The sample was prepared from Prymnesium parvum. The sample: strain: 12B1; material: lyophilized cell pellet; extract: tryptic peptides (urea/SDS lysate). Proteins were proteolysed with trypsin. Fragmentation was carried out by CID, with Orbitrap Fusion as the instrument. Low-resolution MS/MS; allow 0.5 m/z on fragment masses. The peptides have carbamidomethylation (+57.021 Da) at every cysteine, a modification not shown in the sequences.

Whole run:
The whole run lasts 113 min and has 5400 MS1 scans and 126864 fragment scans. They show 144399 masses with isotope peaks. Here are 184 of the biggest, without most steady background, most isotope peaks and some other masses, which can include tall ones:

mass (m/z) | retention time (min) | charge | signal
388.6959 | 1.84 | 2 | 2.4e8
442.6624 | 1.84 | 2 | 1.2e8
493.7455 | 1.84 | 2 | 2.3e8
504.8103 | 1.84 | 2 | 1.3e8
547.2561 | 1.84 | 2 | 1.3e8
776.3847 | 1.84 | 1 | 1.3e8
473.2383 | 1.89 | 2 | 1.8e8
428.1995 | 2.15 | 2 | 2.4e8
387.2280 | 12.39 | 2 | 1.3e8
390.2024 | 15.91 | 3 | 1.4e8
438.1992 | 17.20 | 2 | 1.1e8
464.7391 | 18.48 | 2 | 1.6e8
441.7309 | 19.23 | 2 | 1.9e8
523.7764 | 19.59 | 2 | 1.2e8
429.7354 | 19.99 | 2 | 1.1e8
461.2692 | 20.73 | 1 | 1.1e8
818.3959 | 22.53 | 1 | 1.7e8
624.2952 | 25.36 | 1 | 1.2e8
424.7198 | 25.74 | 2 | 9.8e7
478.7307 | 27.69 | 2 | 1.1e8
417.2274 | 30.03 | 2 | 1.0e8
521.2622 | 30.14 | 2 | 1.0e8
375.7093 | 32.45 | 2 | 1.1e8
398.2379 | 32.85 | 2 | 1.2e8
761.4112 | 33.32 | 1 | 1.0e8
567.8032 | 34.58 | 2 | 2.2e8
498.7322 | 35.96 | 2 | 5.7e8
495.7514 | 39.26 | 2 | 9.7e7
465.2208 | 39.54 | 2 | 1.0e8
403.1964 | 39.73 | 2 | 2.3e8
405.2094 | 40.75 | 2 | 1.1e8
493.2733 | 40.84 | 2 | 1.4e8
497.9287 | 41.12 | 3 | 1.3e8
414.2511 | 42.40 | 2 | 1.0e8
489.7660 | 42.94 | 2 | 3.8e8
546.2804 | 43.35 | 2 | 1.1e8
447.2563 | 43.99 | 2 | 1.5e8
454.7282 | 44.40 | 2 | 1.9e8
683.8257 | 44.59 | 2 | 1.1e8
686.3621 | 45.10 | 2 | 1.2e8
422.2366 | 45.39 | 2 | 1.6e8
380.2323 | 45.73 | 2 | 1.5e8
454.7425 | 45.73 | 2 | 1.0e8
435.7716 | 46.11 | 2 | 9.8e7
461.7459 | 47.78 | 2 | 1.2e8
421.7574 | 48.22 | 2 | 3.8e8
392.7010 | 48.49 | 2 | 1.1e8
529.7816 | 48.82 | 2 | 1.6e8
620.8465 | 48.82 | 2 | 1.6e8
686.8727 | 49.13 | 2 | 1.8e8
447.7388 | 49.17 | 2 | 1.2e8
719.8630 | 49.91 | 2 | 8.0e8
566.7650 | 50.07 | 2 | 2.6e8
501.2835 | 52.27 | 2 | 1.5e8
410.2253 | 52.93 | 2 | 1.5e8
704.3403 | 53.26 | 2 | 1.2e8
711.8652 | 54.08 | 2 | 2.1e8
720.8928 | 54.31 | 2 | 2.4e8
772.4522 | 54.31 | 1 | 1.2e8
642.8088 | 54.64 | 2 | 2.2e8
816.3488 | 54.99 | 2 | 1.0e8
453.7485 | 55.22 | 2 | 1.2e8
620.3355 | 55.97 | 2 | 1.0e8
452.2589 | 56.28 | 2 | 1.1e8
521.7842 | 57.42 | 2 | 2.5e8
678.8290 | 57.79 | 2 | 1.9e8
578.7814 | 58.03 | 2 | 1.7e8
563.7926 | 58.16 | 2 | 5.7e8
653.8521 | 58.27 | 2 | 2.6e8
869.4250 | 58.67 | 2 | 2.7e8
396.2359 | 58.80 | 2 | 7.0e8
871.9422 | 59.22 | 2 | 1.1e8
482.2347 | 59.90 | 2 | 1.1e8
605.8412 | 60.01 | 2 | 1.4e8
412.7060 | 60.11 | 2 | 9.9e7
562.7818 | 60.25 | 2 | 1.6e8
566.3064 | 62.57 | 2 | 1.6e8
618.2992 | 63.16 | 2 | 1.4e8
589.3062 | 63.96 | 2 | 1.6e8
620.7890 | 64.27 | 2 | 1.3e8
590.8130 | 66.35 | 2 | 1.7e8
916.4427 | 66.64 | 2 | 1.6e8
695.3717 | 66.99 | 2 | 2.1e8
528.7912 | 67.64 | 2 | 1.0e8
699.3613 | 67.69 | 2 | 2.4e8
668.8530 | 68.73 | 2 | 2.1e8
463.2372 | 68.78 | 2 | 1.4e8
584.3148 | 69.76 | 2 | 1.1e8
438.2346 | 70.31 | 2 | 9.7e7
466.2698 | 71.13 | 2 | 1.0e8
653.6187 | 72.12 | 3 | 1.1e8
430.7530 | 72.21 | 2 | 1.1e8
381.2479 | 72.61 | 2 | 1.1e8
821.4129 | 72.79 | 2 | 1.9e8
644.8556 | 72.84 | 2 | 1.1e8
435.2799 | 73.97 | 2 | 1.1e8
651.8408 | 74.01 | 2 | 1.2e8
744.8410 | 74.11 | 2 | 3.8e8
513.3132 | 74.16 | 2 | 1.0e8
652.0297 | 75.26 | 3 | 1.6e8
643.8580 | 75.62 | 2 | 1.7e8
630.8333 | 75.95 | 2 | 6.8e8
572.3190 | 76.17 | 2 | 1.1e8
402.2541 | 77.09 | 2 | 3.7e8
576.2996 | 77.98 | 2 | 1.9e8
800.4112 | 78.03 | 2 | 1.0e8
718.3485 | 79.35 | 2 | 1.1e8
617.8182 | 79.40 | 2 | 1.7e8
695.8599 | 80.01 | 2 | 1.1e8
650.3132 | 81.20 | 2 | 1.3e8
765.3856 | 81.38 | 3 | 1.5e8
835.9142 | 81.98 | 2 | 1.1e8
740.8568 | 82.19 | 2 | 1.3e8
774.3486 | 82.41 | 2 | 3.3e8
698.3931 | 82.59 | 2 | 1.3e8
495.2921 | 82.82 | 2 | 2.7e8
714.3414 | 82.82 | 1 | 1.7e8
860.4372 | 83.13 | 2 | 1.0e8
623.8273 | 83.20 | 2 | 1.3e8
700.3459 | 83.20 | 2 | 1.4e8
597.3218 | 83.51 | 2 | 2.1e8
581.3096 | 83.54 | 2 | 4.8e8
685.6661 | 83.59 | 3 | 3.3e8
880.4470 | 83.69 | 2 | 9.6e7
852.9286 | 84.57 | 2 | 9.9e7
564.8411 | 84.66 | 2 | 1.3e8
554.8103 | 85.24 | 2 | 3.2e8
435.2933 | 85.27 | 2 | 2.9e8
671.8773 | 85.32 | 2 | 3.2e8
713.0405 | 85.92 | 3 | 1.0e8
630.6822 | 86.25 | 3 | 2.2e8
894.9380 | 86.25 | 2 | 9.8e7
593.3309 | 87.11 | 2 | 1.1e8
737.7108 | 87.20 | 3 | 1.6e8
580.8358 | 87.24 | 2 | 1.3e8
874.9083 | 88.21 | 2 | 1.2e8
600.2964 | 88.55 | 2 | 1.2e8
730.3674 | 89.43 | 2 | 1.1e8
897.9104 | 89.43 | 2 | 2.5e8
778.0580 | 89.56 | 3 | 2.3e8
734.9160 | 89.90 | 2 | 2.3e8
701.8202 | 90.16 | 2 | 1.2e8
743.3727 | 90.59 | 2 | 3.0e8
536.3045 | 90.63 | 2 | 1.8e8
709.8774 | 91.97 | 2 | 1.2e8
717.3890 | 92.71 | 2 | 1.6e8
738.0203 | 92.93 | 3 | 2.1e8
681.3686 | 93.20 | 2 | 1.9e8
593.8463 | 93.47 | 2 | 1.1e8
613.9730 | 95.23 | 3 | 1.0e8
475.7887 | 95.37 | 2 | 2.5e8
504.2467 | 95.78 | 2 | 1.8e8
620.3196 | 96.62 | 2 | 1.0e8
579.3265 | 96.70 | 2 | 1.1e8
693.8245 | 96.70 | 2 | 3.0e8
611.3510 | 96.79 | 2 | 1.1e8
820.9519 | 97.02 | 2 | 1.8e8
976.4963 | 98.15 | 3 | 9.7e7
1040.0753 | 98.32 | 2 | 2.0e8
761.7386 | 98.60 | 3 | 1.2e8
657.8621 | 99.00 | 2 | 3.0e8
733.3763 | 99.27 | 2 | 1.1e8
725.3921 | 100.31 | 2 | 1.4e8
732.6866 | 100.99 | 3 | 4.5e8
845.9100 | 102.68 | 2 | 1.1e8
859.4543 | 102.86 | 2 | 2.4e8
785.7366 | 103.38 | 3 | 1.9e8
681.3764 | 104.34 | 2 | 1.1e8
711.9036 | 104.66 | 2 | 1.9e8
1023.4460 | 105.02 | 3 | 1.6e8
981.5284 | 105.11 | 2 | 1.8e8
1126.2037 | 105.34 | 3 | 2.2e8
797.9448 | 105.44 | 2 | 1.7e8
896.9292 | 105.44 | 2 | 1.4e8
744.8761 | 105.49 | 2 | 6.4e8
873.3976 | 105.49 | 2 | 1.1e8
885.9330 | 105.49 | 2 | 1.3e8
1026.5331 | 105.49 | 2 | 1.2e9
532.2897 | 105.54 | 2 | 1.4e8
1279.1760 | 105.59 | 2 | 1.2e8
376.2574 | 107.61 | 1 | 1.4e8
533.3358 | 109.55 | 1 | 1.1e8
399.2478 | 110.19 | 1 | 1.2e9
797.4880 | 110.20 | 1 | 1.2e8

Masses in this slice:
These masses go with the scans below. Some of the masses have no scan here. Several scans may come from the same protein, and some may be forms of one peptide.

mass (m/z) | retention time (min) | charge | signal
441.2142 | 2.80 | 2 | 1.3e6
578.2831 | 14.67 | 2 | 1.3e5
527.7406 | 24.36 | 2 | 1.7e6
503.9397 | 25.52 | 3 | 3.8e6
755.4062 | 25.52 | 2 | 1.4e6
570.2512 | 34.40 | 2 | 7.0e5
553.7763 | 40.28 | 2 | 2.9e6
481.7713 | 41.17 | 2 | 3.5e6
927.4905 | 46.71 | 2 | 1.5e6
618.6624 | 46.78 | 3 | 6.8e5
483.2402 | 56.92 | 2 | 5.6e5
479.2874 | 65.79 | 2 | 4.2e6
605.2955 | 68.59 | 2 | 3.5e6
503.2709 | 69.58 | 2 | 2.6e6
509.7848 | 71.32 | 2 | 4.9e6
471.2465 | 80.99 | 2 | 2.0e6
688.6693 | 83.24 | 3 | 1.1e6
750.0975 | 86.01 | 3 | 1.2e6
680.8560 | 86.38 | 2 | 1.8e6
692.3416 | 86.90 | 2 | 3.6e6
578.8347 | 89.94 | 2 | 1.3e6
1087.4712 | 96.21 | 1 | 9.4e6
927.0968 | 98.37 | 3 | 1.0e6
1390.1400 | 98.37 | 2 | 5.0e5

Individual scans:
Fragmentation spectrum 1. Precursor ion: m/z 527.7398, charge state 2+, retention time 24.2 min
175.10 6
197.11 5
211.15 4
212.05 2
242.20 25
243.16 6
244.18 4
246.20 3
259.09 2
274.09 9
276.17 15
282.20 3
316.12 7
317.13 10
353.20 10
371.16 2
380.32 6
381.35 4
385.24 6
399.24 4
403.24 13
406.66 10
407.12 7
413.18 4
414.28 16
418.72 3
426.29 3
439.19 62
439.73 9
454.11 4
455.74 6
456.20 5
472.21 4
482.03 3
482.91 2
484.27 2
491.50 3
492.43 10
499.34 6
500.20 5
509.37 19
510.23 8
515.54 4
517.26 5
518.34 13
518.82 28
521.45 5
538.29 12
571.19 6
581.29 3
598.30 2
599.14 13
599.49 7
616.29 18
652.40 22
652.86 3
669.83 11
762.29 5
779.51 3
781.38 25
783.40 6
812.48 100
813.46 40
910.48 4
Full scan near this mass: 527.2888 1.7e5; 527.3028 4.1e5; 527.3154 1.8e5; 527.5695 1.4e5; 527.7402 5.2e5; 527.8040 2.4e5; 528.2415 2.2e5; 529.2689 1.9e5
Labelled peaks: y1 at 175.10 | y2 at 276.17 | y3 at 439.19 | y4 at 538.29 | y5 at 652.40 | y6 at 781.38 | y7 at 910.48 | y7 2+ at 455.74 | y8 2+ at 484.27 | b3 at 274.09 | b4 at 403.24 | b5 at 517.26 | b6 at 616.29 | b6-H2O at 598.30 | b6-NH3 at 599.14 | b7-NH3 at 762.29 | a3 at 246.20 | p-H2O 2+ at 518.82
Leading candidate: SGEENVYTR
ID confidence: near certain

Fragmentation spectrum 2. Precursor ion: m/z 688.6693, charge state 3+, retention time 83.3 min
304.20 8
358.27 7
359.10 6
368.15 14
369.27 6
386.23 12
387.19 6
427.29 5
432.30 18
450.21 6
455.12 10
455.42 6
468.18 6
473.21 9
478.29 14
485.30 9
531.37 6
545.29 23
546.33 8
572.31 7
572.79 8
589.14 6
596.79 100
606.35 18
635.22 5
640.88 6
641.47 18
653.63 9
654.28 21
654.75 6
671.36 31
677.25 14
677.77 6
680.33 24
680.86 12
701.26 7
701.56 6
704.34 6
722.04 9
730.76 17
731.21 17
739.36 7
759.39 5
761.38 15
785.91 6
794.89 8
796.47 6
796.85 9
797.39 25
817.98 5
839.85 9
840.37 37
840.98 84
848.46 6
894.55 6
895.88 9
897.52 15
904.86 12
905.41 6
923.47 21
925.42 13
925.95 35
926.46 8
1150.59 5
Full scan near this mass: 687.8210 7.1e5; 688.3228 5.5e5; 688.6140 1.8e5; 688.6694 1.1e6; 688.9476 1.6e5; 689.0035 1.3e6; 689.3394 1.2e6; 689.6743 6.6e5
Labelled peaks: y9 2+ at 450.21 | y11 2+ at 572.31 | y12 2+ at 654.28 | y15 2+ at 796.47 | y16 2+ at 840.37 | y18 2+ at 925.42 | b5 at 386.23 | b6 at 473.21 | b5-H2O at 368.15 | b15-H2O 2+ at 680.86 | b6-H2O or y4-NH3 at 455.12
Leading candidate: GSAGLSDAVYPFVGGDVHSTK
ID confidence: very likely

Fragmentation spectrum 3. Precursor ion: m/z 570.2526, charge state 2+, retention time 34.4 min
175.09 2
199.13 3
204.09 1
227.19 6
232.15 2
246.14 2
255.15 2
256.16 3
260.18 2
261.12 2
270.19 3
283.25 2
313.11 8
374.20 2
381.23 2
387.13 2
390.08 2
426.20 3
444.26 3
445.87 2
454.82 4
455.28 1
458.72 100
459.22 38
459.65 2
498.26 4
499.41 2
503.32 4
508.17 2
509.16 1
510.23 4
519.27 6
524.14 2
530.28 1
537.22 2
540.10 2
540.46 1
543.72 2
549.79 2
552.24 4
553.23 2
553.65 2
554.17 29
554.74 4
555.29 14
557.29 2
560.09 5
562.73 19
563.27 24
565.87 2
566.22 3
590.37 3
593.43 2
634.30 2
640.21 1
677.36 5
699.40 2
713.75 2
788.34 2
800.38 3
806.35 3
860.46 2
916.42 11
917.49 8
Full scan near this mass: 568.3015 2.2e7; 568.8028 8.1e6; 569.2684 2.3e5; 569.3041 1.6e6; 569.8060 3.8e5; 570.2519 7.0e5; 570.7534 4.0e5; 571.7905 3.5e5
Labelled peaks: none made
Leading candidate: no peptide assigned

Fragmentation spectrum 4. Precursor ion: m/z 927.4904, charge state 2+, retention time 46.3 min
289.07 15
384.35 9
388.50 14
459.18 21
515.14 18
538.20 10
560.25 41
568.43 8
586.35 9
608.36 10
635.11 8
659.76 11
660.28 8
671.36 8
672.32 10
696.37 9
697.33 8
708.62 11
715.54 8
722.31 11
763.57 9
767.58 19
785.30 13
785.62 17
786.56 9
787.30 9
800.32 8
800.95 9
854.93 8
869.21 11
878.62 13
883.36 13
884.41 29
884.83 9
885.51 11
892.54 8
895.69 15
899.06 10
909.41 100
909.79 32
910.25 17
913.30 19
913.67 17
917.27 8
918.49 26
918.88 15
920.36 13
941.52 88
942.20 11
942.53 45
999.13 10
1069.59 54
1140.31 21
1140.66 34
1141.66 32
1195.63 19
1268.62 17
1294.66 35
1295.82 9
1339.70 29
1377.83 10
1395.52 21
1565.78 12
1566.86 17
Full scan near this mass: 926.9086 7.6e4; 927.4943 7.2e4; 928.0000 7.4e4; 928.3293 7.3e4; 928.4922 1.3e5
Labelled peaks: y2 at 289.07 | y4 at 459.18 | y5 at 560.25 | y7 at 787.30 | y8 at 884.41 | y9 at 941.52 | y10 at 1069.59 | y11 at 1140.66 | y12 at 1268.62 | y12 2+ at 635.11 | y13 at 1339.70 | b5 at 515.14 | b6 at 586.35 | b8 at 785.62 | b9 at 913.30 | b12 at 1195.63 | b13 at 1294.66 | b14 at 1395.52 | b16 at 1565.78 | b6-H2O at 568.43 | b7-H2O at 696.37 | b8-H2O at 767.58 | b14-H2O at 1377.83 | p-H2O 2+ at 918.49 | b8 M+1 at 786.56 | b13 M+1 at 1295.82
Leading candidate: LTQTAAQAQGPQVTAVNR
ID confidence: near certain

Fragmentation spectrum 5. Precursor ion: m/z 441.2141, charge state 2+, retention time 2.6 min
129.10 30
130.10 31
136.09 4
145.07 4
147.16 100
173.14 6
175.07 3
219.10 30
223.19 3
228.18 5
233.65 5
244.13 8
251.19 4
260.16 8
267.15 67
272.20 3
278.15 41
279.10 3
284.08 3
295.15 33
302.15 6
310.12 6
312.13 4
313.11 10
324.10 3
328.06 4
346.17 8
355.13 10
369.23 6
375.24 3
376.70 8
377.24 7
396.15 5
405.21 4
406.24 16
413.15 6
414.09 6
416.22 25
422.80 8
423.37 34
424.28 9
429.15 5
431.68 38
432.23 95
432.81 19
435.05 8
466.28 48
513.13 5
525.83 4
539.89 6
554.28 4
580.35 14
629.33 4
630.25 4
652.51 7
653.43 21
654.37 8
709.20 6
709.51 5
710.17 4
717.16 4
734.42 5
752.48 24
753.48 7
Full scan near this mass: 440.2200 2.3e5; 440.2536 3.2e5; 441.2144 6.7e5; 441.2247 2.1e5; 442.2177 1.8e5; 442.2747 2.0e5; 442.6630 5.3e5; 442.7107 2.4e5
Labelled peaks: y1 at 147.16 | y5 at 653.43 | y6 at 752.48 | y1-H2O at 129.10 | y6-H2O at 734.42 | p-H2O 2+ at 432.23 | immonium Y at 136.09 | y5 M+1 at 654.37 | y6 M+1 at 753.48
Leading candidate: EVVEDYK
ID confidence: toss-up
Runners-up: EESLEFK (long shot)
Different peptides fit this precursor.

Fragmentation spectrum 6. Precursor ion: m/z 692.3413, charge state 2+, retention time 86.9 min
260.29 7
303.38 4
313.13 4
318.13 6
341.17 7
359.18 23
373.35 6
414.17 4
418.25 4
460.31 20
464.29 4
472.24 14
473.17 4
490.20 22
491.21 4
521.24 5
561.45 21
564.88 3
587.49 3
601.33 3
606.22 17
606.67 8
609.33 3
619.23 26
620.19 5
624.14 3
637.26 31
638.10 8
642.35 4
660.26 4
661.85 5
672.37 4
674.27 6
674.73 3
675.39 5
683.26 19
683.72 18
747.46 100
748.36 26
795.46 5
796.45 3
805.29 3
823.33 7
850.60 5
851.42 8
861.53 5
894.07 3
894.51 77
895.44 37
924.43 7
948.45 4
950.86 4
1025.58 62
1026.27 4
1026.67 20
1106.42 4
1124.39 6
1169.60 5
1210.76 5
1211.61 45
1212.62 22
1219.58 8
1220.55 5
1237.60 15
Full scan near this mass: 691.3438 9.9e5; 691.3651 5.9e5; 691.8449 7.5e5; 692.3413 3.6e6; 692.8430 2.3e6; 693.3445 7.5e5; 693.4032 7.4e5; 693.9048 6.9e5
Labelled peaks: y2 at 260.29 | y3 at 373.35 | y4 at 460.31 | y5 at 561.45 | y7 at 747.46 | y8 at 894.51 | y9 at 1025.58 | y11 at 1211.61 | y11 2+ at 606.22 | b4 at 359.18 | b5 at 490.20 | b6 at 637.26 | b8 at 823.33 | b9 at 924.43 | b11 at 1124.39 | b12 at 1237.60 | y6-H2O at 672.37 | b4-H2O at 341.17 | b5-H2O at 472.24 | b6-H2O at 619.23 | b8-H2O at 805.29 | b11-H2O at 1106.42 | b12-H2O at 1219.58 | a6 at 609.33 | p-H2O 2+ at 683.26 | b5 M+1 at 491.21 | b6-H2O M+1 at 620.19 | b6 M+1 at 638.10 | y7 M+1 at 748.36 | y8 M+1 at 895.44 | y11 M+1 at 1212.62 | b12-H2O M+1 at 1220.55
Leading candidate: TAGEMFGETSLLK
ID confidence: near certain

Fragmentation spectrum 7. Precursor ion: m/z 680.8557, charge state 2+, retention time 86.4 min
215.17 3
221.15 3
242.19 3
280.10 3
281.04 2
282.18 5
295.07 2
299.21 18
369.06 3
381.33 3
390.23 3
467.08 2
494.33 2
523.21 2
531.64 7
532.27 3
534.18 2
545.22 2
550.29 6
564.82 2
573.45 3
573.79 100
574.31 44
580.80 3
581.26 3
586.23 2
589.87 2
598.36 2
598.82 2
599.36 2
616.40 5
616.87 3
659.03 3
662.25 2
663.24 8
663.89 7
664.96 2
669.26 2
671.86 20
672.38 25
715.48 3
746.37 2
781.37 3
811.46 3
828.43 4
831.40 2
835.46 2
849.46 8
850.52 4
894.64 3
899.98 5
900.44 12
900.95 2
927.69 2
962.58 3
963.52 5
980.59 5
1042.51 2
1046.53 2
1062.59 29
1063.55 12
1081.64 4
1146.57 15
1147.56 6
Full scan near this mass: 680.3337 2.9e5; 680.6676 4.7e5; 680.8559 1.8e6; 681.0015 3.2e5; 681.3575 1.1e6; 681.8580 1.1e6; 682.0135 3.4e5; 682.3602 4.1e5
Labelled peaks: y4 at 390.23 | y5 at 550.29 | y6 at 663.24 | y8 at 849.46 | y9 at 962.58 | y11 at 1146.57 | y11 2+ at 573.79 | b2 at 215.17 | b8 at 811.46 | b10 at 1042.51 | y5-H2O at 532.27 | y8-H2O at 831.40 | b4-H2O at 381.33 | b5-H2O at 494.33 | a6 at 599.36 | p-H2O 2+ at 671.86 | y8 M+1 at 850.52 | y11 M+1 at 1147.56
Leading candidate: TLPSLDALCATAK
ID confidence: very likely

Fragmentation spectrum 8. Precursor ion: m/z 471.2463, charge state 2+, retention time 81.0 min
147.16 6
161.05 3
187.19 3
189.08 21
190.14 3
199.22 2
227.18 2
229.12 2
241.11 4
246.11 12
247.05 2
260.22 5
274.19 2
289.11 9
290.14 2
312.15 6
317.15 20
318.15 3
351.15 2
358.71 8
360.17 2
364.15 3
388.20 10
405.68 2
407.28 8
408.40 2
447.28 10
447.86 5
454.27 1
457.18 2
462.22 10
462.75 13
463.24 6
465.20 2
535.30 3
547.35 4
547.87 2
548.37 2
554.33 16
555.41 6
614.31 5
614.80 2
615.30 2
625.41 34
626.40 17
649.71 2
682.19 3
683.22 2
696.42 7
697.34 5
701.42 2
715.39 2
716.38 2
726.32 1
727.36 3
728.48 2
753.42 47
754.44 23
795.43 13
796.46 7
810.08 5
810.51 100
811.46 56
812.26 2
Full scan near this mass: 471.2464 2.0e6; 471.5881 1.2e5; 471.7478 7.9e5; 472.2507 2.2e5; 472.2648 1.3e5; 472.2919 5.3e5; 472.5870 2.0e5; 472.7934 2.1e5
Labelled peaks: y1 at 147.16 | y2 at 260.22 | y3 at 407.28 | y4 at 554.33 | y5 at 625.41 | y6 at 696.42 | y7 at 753.42 | y8 at 810.51 | b2 at 189.08 | b3 at 246.11 | b4 at 317.15 | b5 at 388.20 | b6 at 535.30 | b7 at 682.19 | b8 at 795.43 | a2 at 161.05 | a4 at 289.11 | p-H2O 2+ at 462.22 | y3 M+1 at 408.40 | y4 M+1 at 555.41 | y5 M+1 at 626.40 | b7 M+1 at 683.22 | y7 M+1 at 754.44 | b8 M+1 at 796.46 | y8 M+1 at 811.46
Leading candidate: MGGAAFFIK
ID confidence: near certain

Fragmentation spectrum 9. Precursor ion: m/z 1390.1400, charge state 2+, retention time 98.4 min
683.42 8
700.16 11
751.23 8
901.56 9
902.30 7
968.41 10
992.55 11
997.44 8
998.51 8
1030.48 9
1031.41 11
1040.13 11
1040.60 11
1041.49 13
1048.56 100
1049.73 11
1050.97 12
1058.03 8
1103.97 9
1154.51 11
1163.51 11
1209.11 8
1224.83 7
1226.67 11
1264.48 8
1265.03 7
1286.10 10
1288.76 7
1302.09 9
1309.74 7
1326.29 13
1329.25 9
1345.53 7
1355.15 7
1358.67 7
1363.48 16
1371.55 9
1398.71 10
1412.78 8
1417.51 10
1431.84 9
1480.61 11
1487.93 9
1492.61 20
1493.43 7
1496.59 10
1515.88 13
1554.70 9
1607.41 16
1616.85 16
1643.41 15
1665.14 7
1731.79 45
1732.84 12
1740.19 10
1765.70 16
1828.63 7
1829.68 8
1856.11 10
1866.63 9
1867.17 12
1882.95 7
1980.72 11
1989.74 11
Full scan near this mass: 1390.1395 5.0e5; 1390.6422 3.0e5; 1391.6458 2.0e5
Labelled peaks: y6 at 751.23 | y9 at 1048.56 | y10 at 1163.51 | y11 at 1264.48 | y12 at 1363.48 | y13 at 1492.61 | y16 at 1765.70 | y17 at 1866.63 | y18 at 1980.72 | b16 at 1515.88 | b17 at 1616.85 | b18 at 1731.79 | b19 at 1828.63 | y9-H2O at 1030.48 | y9-NH3 at 1031.41 | y12-H2O at 1345.53 | b11-NH3 at 997.44 | b13-H2O at 1154.51 | b15-H2O at 1398.71 | b20-NH3 at 1882.95 | y9 M+1 at 1049.73 | y13 M+1 at 1493.43 | b18 M+1 at 1732.84 | b19 M+1 at 1829.68
Leading candidate: LGANTAALSNTSADEVTDPAEDLDNFK
ID confidence: very likely

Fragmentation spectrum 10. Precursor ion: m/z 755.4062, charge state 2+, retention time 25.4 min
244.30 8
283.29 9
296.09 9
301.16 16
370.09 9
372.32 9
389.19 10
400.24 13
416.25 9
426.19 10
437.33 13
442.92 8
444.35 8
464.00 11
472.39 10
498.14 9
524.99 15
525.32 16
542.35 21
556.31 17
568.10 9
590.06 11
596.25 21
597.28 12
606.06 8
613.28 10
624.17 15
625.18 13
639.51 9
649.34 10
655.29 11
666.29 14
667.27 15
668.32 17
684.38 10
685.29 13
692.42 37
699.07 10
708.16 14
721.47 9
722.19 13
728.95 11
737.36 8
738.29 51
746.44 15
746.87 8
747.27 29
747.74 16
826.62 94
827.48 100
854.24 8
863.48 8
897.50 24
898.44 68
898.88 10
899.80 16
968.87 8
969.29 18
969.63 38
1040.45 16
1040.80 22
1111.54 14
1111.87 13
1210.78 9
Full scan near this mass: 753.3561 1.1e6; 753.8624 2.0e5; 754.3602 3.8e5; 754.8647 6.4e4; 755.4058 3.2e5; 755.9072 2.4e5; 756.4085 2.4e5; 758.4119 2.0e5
Labelled peaks: y2 at 244.30 | y7 at 826.62 | y8 at 897.50 | b3 at 301.16 | b6 at 542.35 | b7 at 613.28 | b8 at 684.38 | b3-H2O at 283.29 | b6-NH3 at 525.32 | b8-H2O at 666.29 | b8-NH3 at 667.27 | a4 at 372.32 | b4 or y3 at 400.24 | p-H2O 2+ at 746.44
Leading candidate: SNVVAAAAPSQNRPK
ID confidence: near certain

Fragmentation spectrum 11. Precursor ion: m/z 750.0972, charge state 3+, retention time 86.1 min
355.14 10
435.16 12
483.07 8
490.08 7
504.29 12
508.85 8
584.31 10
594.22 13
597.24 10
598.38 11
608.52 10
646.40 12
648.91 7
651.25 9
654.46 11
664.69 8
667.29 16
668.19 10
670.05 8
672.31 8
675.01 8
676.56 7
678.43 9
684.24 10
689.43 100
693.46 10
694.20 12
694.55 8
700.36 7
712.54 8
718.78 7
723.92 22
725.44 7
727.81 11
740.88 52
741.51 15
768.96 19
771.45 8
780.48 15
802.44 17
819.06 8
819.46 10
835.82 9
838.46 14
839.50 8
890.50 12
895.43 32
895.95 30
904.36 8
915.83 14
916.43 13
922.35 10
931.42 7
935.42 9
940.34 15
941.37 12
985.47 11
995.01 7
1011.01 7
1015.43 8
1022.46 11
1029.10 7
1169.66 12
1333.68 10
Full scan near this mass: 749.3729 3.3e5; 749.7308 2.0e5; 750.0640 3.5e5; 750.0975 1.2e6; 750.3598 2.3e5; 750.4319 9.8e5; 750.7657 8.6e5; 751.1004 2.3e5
Labelled peaks: y7 at 689.43 | y8 at 802.44 | y9 at 915.83 | y15 2+ at 768.96 | y16 2+ at 819.46 | y18 2+ at 890.50 | b8 at 712.54 | b14 at 1333.68 | b14 2+ at 667.29 | b15 2+ at 723.92 | b16 2+ at 780.48 | y7-NH3 at 672.31 | b16-H2O 2+ at 771.45 | y18 3+ or b7-NH3 at 594.22
Leading candidate: VLANAAATPDKPALILPTIGSSK
ID confidence: very likely

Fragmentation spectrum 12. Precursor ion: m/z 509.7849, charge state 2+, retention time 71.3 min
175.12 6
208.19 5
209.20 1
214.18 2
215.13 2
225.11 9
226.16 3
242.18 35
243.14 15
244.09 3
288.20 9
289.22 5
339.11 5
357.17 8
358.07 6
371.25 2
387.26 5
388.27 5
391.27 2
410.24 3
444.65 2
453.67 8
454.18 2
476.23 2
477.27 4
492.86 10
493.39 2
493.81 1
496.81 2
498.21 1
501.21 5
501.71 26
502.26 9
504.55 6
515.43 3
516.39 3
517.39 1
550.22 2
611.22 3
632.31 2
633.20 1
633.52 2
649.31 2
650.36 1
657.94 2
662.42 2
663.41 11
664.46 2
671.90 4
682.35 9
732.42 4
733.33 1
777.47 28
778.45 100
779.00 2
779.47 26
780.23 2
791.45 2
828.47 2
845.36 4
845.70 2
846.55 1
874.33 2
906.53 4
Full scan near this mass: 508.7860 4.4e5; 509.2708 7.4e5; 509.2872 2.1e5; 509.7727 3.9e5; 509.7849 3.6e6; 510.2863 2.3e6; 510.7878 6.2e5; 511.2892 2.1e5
Labelled peaks: y1 at 175.12 | y2 at 288.20 | y3 at 387.26 | y4 at 515.43 | y5 at 662.42 | y6 at 777.47 | b2 at 242.18 | b3 at 357.17 | b5 at 632.31 | b2-NH3 at 225.11 | b3-H2O at 339.11 | p-NH3 2+ at 501.71
Leading candidate: LQDFQVLR
ID confidence: near certain

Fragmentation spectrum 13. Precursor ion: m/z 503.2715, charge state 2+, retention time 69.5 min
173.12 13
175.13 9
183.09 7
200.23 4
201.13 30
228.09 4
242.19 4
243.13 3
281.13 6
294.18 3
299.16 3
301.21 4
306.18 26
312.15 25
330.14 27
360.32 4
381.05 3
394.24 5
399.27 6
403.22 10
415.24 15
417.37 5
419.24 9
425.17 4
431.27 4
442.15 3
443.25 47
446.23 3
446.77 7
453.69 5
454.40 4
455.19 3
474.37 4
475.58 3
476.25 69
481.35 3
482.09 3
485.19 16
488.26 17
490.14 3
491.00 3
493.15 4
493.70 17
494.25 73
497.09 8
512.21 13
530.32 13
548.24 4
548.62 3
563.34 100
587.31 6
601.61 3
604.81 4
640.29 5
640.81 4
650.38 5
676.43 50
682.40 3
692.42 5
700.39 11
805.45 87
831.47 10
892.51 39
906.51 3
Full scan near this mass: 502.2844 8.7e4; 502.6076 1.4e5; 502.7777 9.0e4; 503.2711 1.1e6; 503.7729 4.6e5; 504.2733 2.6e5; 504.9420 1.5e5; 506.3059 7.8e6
Labelled peaks: y1 at 175.13 | y2 at 306.18 | y3 at 419.24 | y4 at 476.25 | y5 at 563.34 | y6 at 676.43 | y7 at 805.45 | y7 2+ at 403.22 | y8 at 892.51 | y8 2+ at 446.77 | b2 at 201.13 | b3 at 330.14 | b4 at 443.25 | b5 at 530.32 | b6 at 587.31 | b7 at 700.39 | b8 at 831.47 | b2-H2O at 183.09 | b3-H2O at 312.15 | b4-H2O at 425.17 | b5-H2O at 512.21 | b7-H2O at 682.40 | a2 at 173.12 | a4 at 415.24 | p-H2O 2+ at 494.25
Leading candidate: ISELSGIMR
ID confidence: near certain

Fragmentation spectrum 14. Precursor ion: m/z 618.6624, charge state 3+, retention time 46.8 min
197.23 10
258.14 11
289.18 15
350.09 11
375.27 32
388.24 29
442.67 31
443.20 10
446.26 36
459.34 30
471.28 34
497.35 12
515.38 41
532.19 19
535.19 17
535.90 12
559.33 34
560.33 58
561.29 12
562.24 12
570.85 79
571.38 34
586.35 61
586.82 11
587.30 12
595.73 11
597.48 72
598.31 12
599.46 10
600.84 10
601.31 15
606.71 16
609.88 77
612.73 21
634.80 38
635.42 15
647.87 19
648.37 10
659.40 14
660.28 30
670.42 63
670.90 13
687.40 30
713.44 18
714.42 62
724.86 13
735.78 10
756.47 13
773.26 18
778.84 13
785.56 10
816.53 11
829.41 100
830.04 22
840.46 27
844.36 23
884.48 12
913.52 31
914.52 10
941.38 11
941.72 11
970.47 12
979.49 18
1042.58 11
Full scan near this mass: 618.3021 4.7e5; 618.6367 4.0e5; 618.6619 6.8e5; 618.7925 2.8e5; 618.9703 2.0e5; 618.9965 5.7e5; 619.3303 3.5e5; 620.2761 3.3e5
The same neutral mass as scan 4, in a different charge state and at about the same time. Shared peaks include scan 4's b6, b8, b9, y2, y4, y5, y8 and y12 2+.
Labelled peaks: y2 at 289.18 | y3 at 388.24 | y4 at 459.34 | y5 at 560.33 | y6 at 659.40 | y8 at 884.48 | y9 2+ at 471.28 | y10 2+ at 535.19 | y11 2+ at 570.85 | y12 2+ at 634.80 | y13 2+ at 670.42 | y15 2+ at 756.47 | b5 at 515.38 | b6 at 586.35 | b7 at 714.42 | b8 at 785.56 | b9 at 913.52 | b10 at 970.47 | b13 2+ at 647.87 | b17 2+ at 840.46 | b2-H2O at 197.23 | b5-H2O at 497.35 | b15-H2O 2+ at 724.86 | p-H2O 3+ at 612.73 | y5 M+1 at 561.29 | b9 M+1 at 914.52
Leading candidate: LTQTAAQAQGPQVTAVNR
ID confidence: near certain

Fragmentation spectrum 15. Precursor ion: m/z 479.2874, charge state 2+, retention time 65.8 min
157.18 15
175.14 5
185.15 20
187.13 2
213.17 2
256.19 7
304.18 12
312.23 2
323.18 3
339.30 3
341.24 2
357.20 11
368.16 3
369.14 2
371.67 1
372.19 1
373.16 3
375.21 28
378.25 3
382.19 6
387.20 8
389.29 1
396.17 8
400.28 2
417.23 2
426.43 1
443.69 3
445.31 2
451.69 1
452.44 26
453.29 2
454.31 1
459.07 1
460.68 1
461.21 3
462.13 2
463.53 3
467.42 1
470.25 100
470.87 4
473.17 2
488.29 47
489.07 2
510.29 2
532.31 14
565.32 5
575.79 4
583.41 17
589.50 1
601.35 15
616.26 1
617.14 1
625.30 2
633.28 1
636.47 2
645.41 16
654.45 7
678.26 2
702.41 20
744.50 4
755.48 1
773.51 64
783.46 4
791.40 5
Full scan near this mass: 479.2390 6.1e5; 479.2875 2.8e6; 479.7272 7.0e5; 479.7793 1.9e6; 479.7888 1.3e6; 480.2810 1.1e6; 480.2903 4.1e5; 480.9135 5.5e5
Labelled peaks: y1 at 175.14 | y2 at 304.18 | y3 at 375.21 | y4 at 488.29 | y5 at 601.35 | y6 at 702.41 | y7 at 773.51 | y7 2+ at 387.20 | b2 at 185.15 | b3 at 256.19 | b4 at 357.20 | b6 at 583.41 | b7 at 654.45 | b8 at 783.46 | b4-H2O at 339.30 | b5-H2O at 452.44 | b6-H2O at 565.32 | b7-H2O at 636.47 | a2 at 157.18 | p-H2O 2+ at 470.25 | b5-H2O M+1 at 453.29
Leading candidate: AIATILAER
ID confidence: near certain

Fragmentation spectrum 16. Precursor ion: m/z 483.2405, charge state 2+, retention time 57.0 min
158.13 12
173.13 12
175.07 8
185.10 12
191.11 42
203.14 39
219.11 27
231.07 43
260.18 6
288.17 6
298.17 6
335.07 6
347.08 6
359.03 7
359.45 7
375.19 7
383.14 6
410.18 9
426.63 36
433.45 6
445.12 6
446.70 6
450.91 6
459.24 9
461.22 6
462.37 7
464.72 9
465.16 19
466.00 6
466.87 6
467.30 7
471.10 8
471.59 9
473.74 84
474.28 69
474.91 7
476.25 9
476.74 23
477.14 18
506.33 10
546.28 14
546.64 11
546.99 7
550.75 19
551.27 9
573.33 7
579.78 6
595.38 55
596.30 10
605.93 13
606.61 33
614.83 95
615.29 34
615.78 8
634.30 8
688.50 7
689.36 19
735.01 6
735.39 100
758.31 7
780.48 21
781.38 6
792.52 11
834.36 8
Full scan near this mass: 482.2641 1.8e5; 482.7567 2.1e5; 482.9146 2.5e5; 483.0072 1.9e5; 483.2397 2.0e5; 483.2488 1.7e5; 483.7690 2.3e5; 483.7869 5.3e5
Labelled peaks: y3 at 335.07 | y6 at 634.30 | y7 at 735.39 | y8 at 834.36 | b2 at 231.07 | b7 at 688.50 | a2 at 203.14 | p-H2O 2+ at 474.28
Leading candidate: MVTDIAGMK
ID confidence: near certain

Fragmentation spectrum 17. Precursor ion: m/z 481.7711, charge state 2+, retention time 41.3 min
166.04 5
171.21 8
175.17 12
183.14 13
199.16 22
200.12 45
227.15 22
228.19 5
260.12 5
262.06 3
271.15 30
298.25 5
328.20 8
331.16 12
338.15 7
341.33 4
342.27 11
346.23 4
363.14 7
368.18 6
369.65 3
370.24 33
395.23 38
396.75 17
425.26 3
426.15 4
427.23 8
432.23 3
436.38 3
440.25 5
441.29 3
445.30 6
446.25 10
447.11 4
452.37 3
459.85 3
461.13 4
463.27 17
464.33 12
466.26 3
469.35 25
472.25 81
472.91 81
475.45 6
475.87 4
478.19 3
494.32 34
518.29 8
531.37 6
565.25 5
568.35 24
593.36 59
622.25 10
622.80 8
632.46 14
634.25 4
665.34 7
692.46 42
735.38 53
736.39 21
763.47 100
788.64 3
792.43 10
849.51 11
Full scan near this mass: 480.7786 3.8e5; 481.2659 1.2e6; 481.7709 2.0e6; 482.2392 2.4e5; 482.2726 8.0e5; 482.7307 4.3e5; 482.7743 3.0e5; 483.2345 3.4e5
Labelled peaks: y1 at 175.17 | y2 at 338.15 | y3 at 395.23 | y4 at 494.32 | y5 at 593.36 | y6 at 692.46 | y7 at 763.47 | y8 2+ at 446.25 | b2 at 200.12 | b3 at 271.15 | b4 at 370.24 | b5 at 469.35 | b6 at 568.35 | b2-NH3 at 183.14 | a4 at 342.27 | p-H2O 2+ at 472.91
Leading candidate: AQAVVVGYR
ID confidence: near certain

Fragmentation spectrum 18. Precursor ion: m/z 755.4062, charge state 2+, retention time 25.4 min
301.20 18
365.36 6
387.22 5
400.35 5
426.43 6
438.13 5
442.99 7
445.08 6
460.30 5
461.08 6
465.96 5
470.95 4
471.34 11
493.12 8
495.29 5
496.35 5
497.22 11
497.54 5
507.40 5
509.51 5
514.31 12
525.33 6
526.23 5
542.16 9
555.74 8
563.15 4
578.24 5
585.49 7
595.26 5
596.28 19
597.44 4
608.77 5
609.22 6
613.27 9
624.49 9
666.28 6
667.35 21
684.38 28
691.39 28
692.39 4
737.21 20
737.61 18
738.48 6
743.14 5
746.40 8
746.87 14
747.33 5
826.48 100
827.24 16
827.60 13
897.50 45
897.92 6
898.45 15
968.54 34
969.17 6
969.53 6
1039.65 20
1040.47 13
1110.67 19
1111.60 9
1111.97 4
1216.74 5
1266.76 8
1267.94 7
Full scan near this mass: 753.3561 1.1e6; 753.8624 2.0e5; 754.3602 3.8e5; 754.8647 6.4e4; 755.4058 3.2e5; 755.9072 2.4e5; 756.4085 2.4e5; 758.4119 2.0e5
Same precursor as scan 10 and at about the same time. Recurring here: scan 10's b3, b6, b7, b8, y7 and y8.
Labelled peaks: y4 at 514.31 | y7 at 826.48 | y8 at 897.50 | y9 at 968.54 | y10 at 1039.65 | y11 2+ at 555.74 | b3 at 301.20 | b5 at 471.34 | b6 at 542.16 | b7 at 613.27 | b8 at 684.38 | b13 at 1266.76 | y4-NH3 at 497.22 | b6-NH3 at 525.33 | b7-H2O at 595.26 | b7-NH3 at 596.28 | b8-H2O at 666.28 | b8-NH3 at 667.35 | y11 or b12 at 1110.67 | p-H2O 2+ at 746.40 | b7-NH3 M+1 at 597.44 | y10 M+1 at 1040.47 | b13 M+1 at 1267.94
Leading candidate: SNVVAAAAPSQNRPK
ID confidence: near certain

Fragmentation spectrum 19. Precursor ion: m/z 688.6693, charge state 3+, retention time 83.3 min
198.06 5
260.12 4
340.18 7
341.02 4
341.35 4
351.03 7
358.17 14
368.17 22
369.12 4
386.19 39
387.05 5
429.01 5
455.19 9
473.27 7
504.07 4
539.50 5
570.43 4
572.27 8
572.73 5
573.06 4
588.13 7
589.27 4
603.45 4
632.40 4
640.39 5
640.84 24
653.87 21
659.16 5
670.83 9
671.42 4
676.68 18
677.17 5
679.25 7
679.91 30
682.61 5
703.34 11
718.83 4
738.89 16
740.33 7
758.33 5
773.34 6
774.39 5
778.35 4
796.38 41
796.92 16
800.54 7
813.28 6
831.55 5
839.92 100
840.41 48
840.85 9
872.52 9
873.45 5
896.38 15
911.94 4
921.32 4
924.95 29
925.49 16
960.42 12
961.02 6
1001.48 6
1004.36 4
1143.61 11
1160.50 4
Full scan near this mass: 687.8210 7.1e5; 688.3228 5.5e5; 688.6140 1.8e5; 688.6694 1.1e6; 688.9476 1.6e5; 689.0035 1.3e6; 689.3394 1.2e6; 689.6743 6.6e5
The same precursor as scan 2 and at about the same time. Shared peaks include scan 2's b5, b6, y11 2+, y12 2+, y15 2+, y16 2+ and y18 2+.
Labelled peaks: y8 at 800.54 | y11 at 1143.61 | y11 2+ at 572.27 | y12 2+ at 653.87 | y13 2+ at 703.34 | y14 2+ at 738.89 | y15 2+ at 796.38 | y16 2+ at 839.92 | y17 2+ at 896.38 | y18 2+ at 924.95 | y19 2+ at 960.42 | y19 3+ at 640.84 | b5 at 386.19 | b6 at 473.27 | b7 at 588.13 | b8 at 659.16 | b9 at 758.33 | b10 at 921.32 | b3-H2O at 198.06 | b5-H2O at 368.17 | b9-H2O at 740.33 | a5 at 358.17 | b6-H2O or y4-NH3 at 455.19 | b5-H2O M+1 at 369.12 | b5 M+1 at 387.05
Leading candidate: GSAGLSDAVYPFVGGDVHSTK
ID confidence: near certain

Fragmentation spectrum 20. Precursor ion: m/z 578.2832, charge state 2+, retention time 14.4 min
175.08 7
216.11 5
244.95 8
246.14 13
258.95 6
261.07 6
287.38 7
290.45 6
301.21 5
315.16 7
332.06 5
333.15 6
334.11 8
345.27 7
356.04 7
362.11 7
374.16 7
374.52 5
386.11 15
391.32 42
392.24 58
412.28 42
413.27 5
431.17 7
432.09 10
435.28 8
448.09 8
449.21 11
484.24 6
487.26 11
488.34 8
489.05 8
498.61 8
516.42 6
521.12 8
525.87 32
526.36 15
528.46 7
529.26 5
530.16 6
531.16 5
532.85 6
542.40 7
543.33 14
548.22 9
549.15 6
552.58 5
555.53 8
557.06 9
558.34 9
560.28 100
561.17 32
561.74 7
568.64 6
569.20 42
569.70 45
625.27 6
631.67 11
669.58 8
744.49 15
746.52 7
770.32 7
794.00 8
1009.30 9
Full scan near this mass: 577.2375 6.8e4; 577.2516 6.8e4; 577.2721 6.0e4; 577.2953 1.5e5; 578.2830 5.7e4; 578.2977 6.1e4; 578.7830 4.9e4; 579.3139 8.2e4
Labelled peaks: y4 at 412.28 | y8 at 770.32 | b4 at 386.11 | b5 at 487.26 | b6 at 558.34 | b8 at 744.49 | b11 at 1009.30 | p-H2O 2+ at 569.70 | y4 M+1 at 413.27
Leading candidate: AQDATAADPPAK
ID confidence: near certain

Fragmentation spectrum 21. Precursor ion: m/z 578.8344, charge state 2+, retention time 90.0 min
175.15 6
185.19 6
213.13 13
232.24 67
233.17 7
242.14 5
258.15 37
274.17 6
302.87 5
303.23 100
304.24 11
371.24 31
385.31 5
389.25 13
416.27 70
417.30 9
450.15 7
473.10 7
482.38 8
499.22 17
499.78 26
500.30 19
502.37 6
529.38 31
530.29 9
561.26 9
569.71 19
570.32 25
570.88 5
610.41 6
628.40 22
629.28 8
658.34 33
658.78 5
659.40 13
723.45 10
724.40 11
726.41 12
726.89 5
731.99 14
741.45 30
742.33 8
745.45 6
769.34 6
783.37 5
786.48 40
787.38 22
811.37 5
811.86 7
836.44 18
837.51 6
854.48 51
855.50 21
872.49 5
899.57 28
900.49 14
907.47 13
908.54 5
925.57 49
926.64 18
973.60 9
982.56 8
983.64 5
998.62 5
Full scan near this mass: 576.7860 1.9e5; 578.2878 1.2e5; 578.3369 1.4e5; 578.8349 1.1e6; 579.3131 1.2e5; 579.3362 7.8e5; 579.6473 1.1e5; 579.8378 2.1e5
Labelled peaks: y1 at 175.15 | y2 at 232.24 | y3 at 303.23 | y4 at 416.27 | y5 at 529.38 | y6 at 658.34 | y7 at 786.48 | y8 at 899.57 | y9 at 998.62 | y9 2+ at 499.78 | b3 at 258.15 | b4 at 371.24 | b5 at 499.22 | b6 at 628.40 | b7 at 741.45 | b8 at 854.48 | b9 at 925.57 | b10 at 982.56 | b5-NH3 at 482.38 | b6-H2O at 610.41 | b7-H2O at 723.45 | b7-NH3 at 724.40 | b8-H2O at 836.44 | b9-H2O at 907.47 | p-H2O 2+ at 569.71 | y4 M+1 at 417.30 | y5 M+1 at 530.29 | b6 M+1 at 629.28 | b7 M+1 at 742.33 | y7 M+1 at 787.38 | b8 M+1 at 855.50 | y8 M+1 at 900.49 | b9 M+1 at 926.64 | b10 M+1 at 983.64
Leading candidate: SAVLQELIAGR
ID confidence: near certain

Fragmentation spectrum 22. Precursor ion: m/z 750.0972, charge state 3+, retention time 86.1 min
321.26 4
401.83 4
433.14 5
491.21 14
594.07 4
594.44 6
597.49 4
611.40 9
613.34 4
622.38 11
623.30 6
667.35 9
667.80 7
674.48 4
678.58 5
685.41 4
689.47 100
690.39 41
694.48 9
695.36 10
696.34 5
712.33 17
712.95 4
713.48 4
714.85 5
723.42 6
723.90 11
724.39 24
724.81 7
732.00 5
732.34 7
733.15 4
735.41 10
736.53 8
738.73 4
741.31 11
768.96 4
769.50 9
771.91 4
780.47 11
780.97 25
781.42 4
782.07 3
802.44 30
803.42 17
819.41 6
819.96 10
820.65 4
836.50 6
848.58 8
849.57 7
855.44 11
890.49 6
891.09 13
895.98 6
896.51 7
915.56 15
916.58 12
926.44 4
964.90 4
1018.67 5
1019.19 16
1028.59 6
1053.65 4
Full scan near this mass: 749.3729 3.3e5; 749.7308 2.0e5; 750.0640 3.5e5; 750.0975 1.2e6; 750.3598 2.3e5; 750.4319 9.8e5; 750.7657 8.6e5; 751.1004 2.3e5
Same precursor as scan 11 and at about the same time. The peaks in common include scan 11's b14 2+, b15 2+, b16 2+, y7, y8, y9, y15 2+ and y18 2+.
Labelled peaks: y3 at 321.26 | y5 at 491.21 | y7 at 689.47 | y8 at 802.44 | y9 at 915.56 | y10 at 1028.59 | y15 2+ at 768.96 | y17 2+ at 855.44 | y18 2+ at 890.49 | y21 2+ at 1018.67 | b7 at 611.40 | b8 at 712.33 | b14 2+ at 667.35 | b15 2+ at 724.39 | b16 2+ at 780.47 | b8-H2O at 694.48 | b8-NH3 at 695.36 | y16 2+ or b17-H2O 2+ at 819.96 | y7 M+1 at 690.39 | b8-NH3 M+1 at 696.34 | y8 M+1 at 803.42
Leading candidate: VLANAAATPDKPALILPTIGSSK
ID confidence: near certain

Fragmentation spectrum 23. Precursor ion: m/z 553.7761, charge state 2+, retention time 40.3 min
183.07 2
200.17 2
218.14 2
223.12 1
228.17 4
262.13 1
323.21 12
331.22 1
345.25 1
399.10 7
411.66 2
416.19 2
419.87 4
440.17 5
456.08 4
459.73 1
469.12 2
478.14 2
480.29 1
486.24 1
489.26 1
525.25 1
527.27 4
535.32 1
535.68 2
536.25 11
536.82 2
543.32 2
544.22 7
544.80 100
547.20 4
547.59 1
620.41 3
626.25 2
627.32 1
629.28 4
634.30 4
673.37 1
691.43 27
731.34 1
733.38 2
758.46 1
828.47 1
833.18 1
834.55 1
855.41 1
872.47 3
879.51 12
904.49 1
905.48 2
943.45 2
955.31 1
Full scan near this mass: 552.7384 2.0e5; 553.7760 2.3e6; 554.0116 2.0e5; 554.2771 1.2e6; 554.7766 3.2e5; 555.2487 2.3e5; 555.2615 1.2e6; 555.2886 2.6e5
Labelled peaks: y2 at 218.14 | y5 at 547.20 | y6 at 634.30 | y7 at 691.43 | y9 at 879.51 | y9 2+ at 440.17 | b2 at 228.17 | b4 at 416.19 | b4-NH3 at 399.10 | b5-NH3 at 456.08 | b6-NH3 at 543.32 | b9-NH3 at 872.47 | p-H2O 2+ at 544.80
Leading candidate: QVGMGSTDIAK
ID confidence: near certain

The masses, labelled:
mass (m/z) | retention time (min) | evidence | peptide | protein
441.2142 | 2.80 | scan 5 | EVVEDYK (only a guess) | -
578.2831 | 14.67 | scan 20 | AQDATAADPPAK | RNA helicase (A0AB34KAG5)
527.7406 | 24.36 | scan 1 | SGEENVYTR | Vacuolar protein sorting-associated protein 45 (A0AB34IJQ6)
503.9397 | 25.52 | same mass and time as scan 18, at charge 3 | SNVVAAAAPSQNRPK | cGMP-dependent protein kinase (A0AB34JUU7)
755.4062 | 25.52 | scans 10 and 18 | SNVVAAAAPSQNRPK | cGMP-dependent protein kinase (A0AB34JUU7)
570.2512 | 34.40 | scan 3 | no label | -
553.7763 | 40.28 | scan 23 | QVGMGSTDIAK | cGMP-dependent protein kinase (A0AB34JUU7)
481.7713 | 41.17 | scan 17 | AQAVVVGYR | cGMP-dependent protein kinase (A0AB34JUU7)
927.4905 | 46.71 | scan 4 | LTQTAAQAQGPQVTAVNR | cGMP-dependent protein kinase (A0AB34JUU7)
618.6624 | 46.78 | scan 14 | LTQTAAQAQGPQVTAVNR | cGMP-dependent protein kinase (A0AB34JUU7)
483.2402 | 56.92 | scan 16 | MVTDIAGMK | Vacuolar protein sorting-associated protein 45 (A0AB34IJQ6)
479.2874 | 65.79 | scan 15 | AIATILAER | cGMP-dependent protein kinase (A0AB34JUU7)
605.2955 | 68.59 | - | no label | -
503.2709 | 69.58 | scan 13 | ISELSGIMR | cGMP-dependent protein kinase (A0AB34JUU7)
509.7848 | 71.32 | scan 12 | LQDFQVLR | cGMP-dependent protein kinase (A0AB34JUU7)
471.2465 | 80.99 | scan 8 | MGGAAFFIK | cGMP-dependent protein kinase (A0AB34JUU7)
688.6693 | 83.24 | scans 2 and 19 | GSAGLSDAVYPFVGGDVHSTK | Vacuolar protein sorting-associated protein 45 (A0AB34IJQ6)
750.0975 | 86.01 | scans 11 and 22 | VLANAAATPDKPALILPTIGSSK | AMP-dependent synthetase/ligase domain-containing protein (A0AB34IH04)
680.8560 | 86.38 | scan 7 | TLPSLDALCATAK | cGMP-dependent protein kinase (A0AB34JUU7)
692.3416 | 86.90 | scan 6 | TAGEMFGETSLLK | cGMP-dependent protein kinase (A0AB34JUU7)
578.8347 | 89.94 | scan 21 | SAVLQELIAGR | RNA helicase (A0AB34KAG5)
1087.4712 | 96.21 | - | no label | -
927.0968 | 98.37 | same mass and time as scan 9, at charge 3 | LGANTAALSNTSADEVTDPAEDLDNFK | cGMP-dependent protein kinase (A0AB34JUU7)
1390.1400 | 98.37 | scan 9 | LGANTAALSNTSADEVTDPAEDLDNFK | cGMP-dependent protein kinase (A0AB34JUU7)

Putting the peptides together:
- Scans 1, 2, 16 and 19: 3 peptides of Vacuolar protein sorting-associated protein 45 (AB1Y20_012903, A0AB34IJQ6). These scans cover residues 146-154, 586-594 and 609-629 of its 739 residues.
- Scans 4, 6, 7, 8, 9, 10, 12, 13, 14, 15, 17, 18 and 23: 11 peptides of cGMP-dependent protein kinase (AB1Y20_020340, A0AB34JUU7). These scans cover residues 57-65, 139-182, 289-315, 390-411, 464-481, 538-550 and 639-646 of its 984 residues.
- Scans 20 and 21: 2 peptides of RNA helicase (AB1Y20_001034, A0AB34KAG5). These scans cover residues 69-80 and 400-410 of its 589 residues.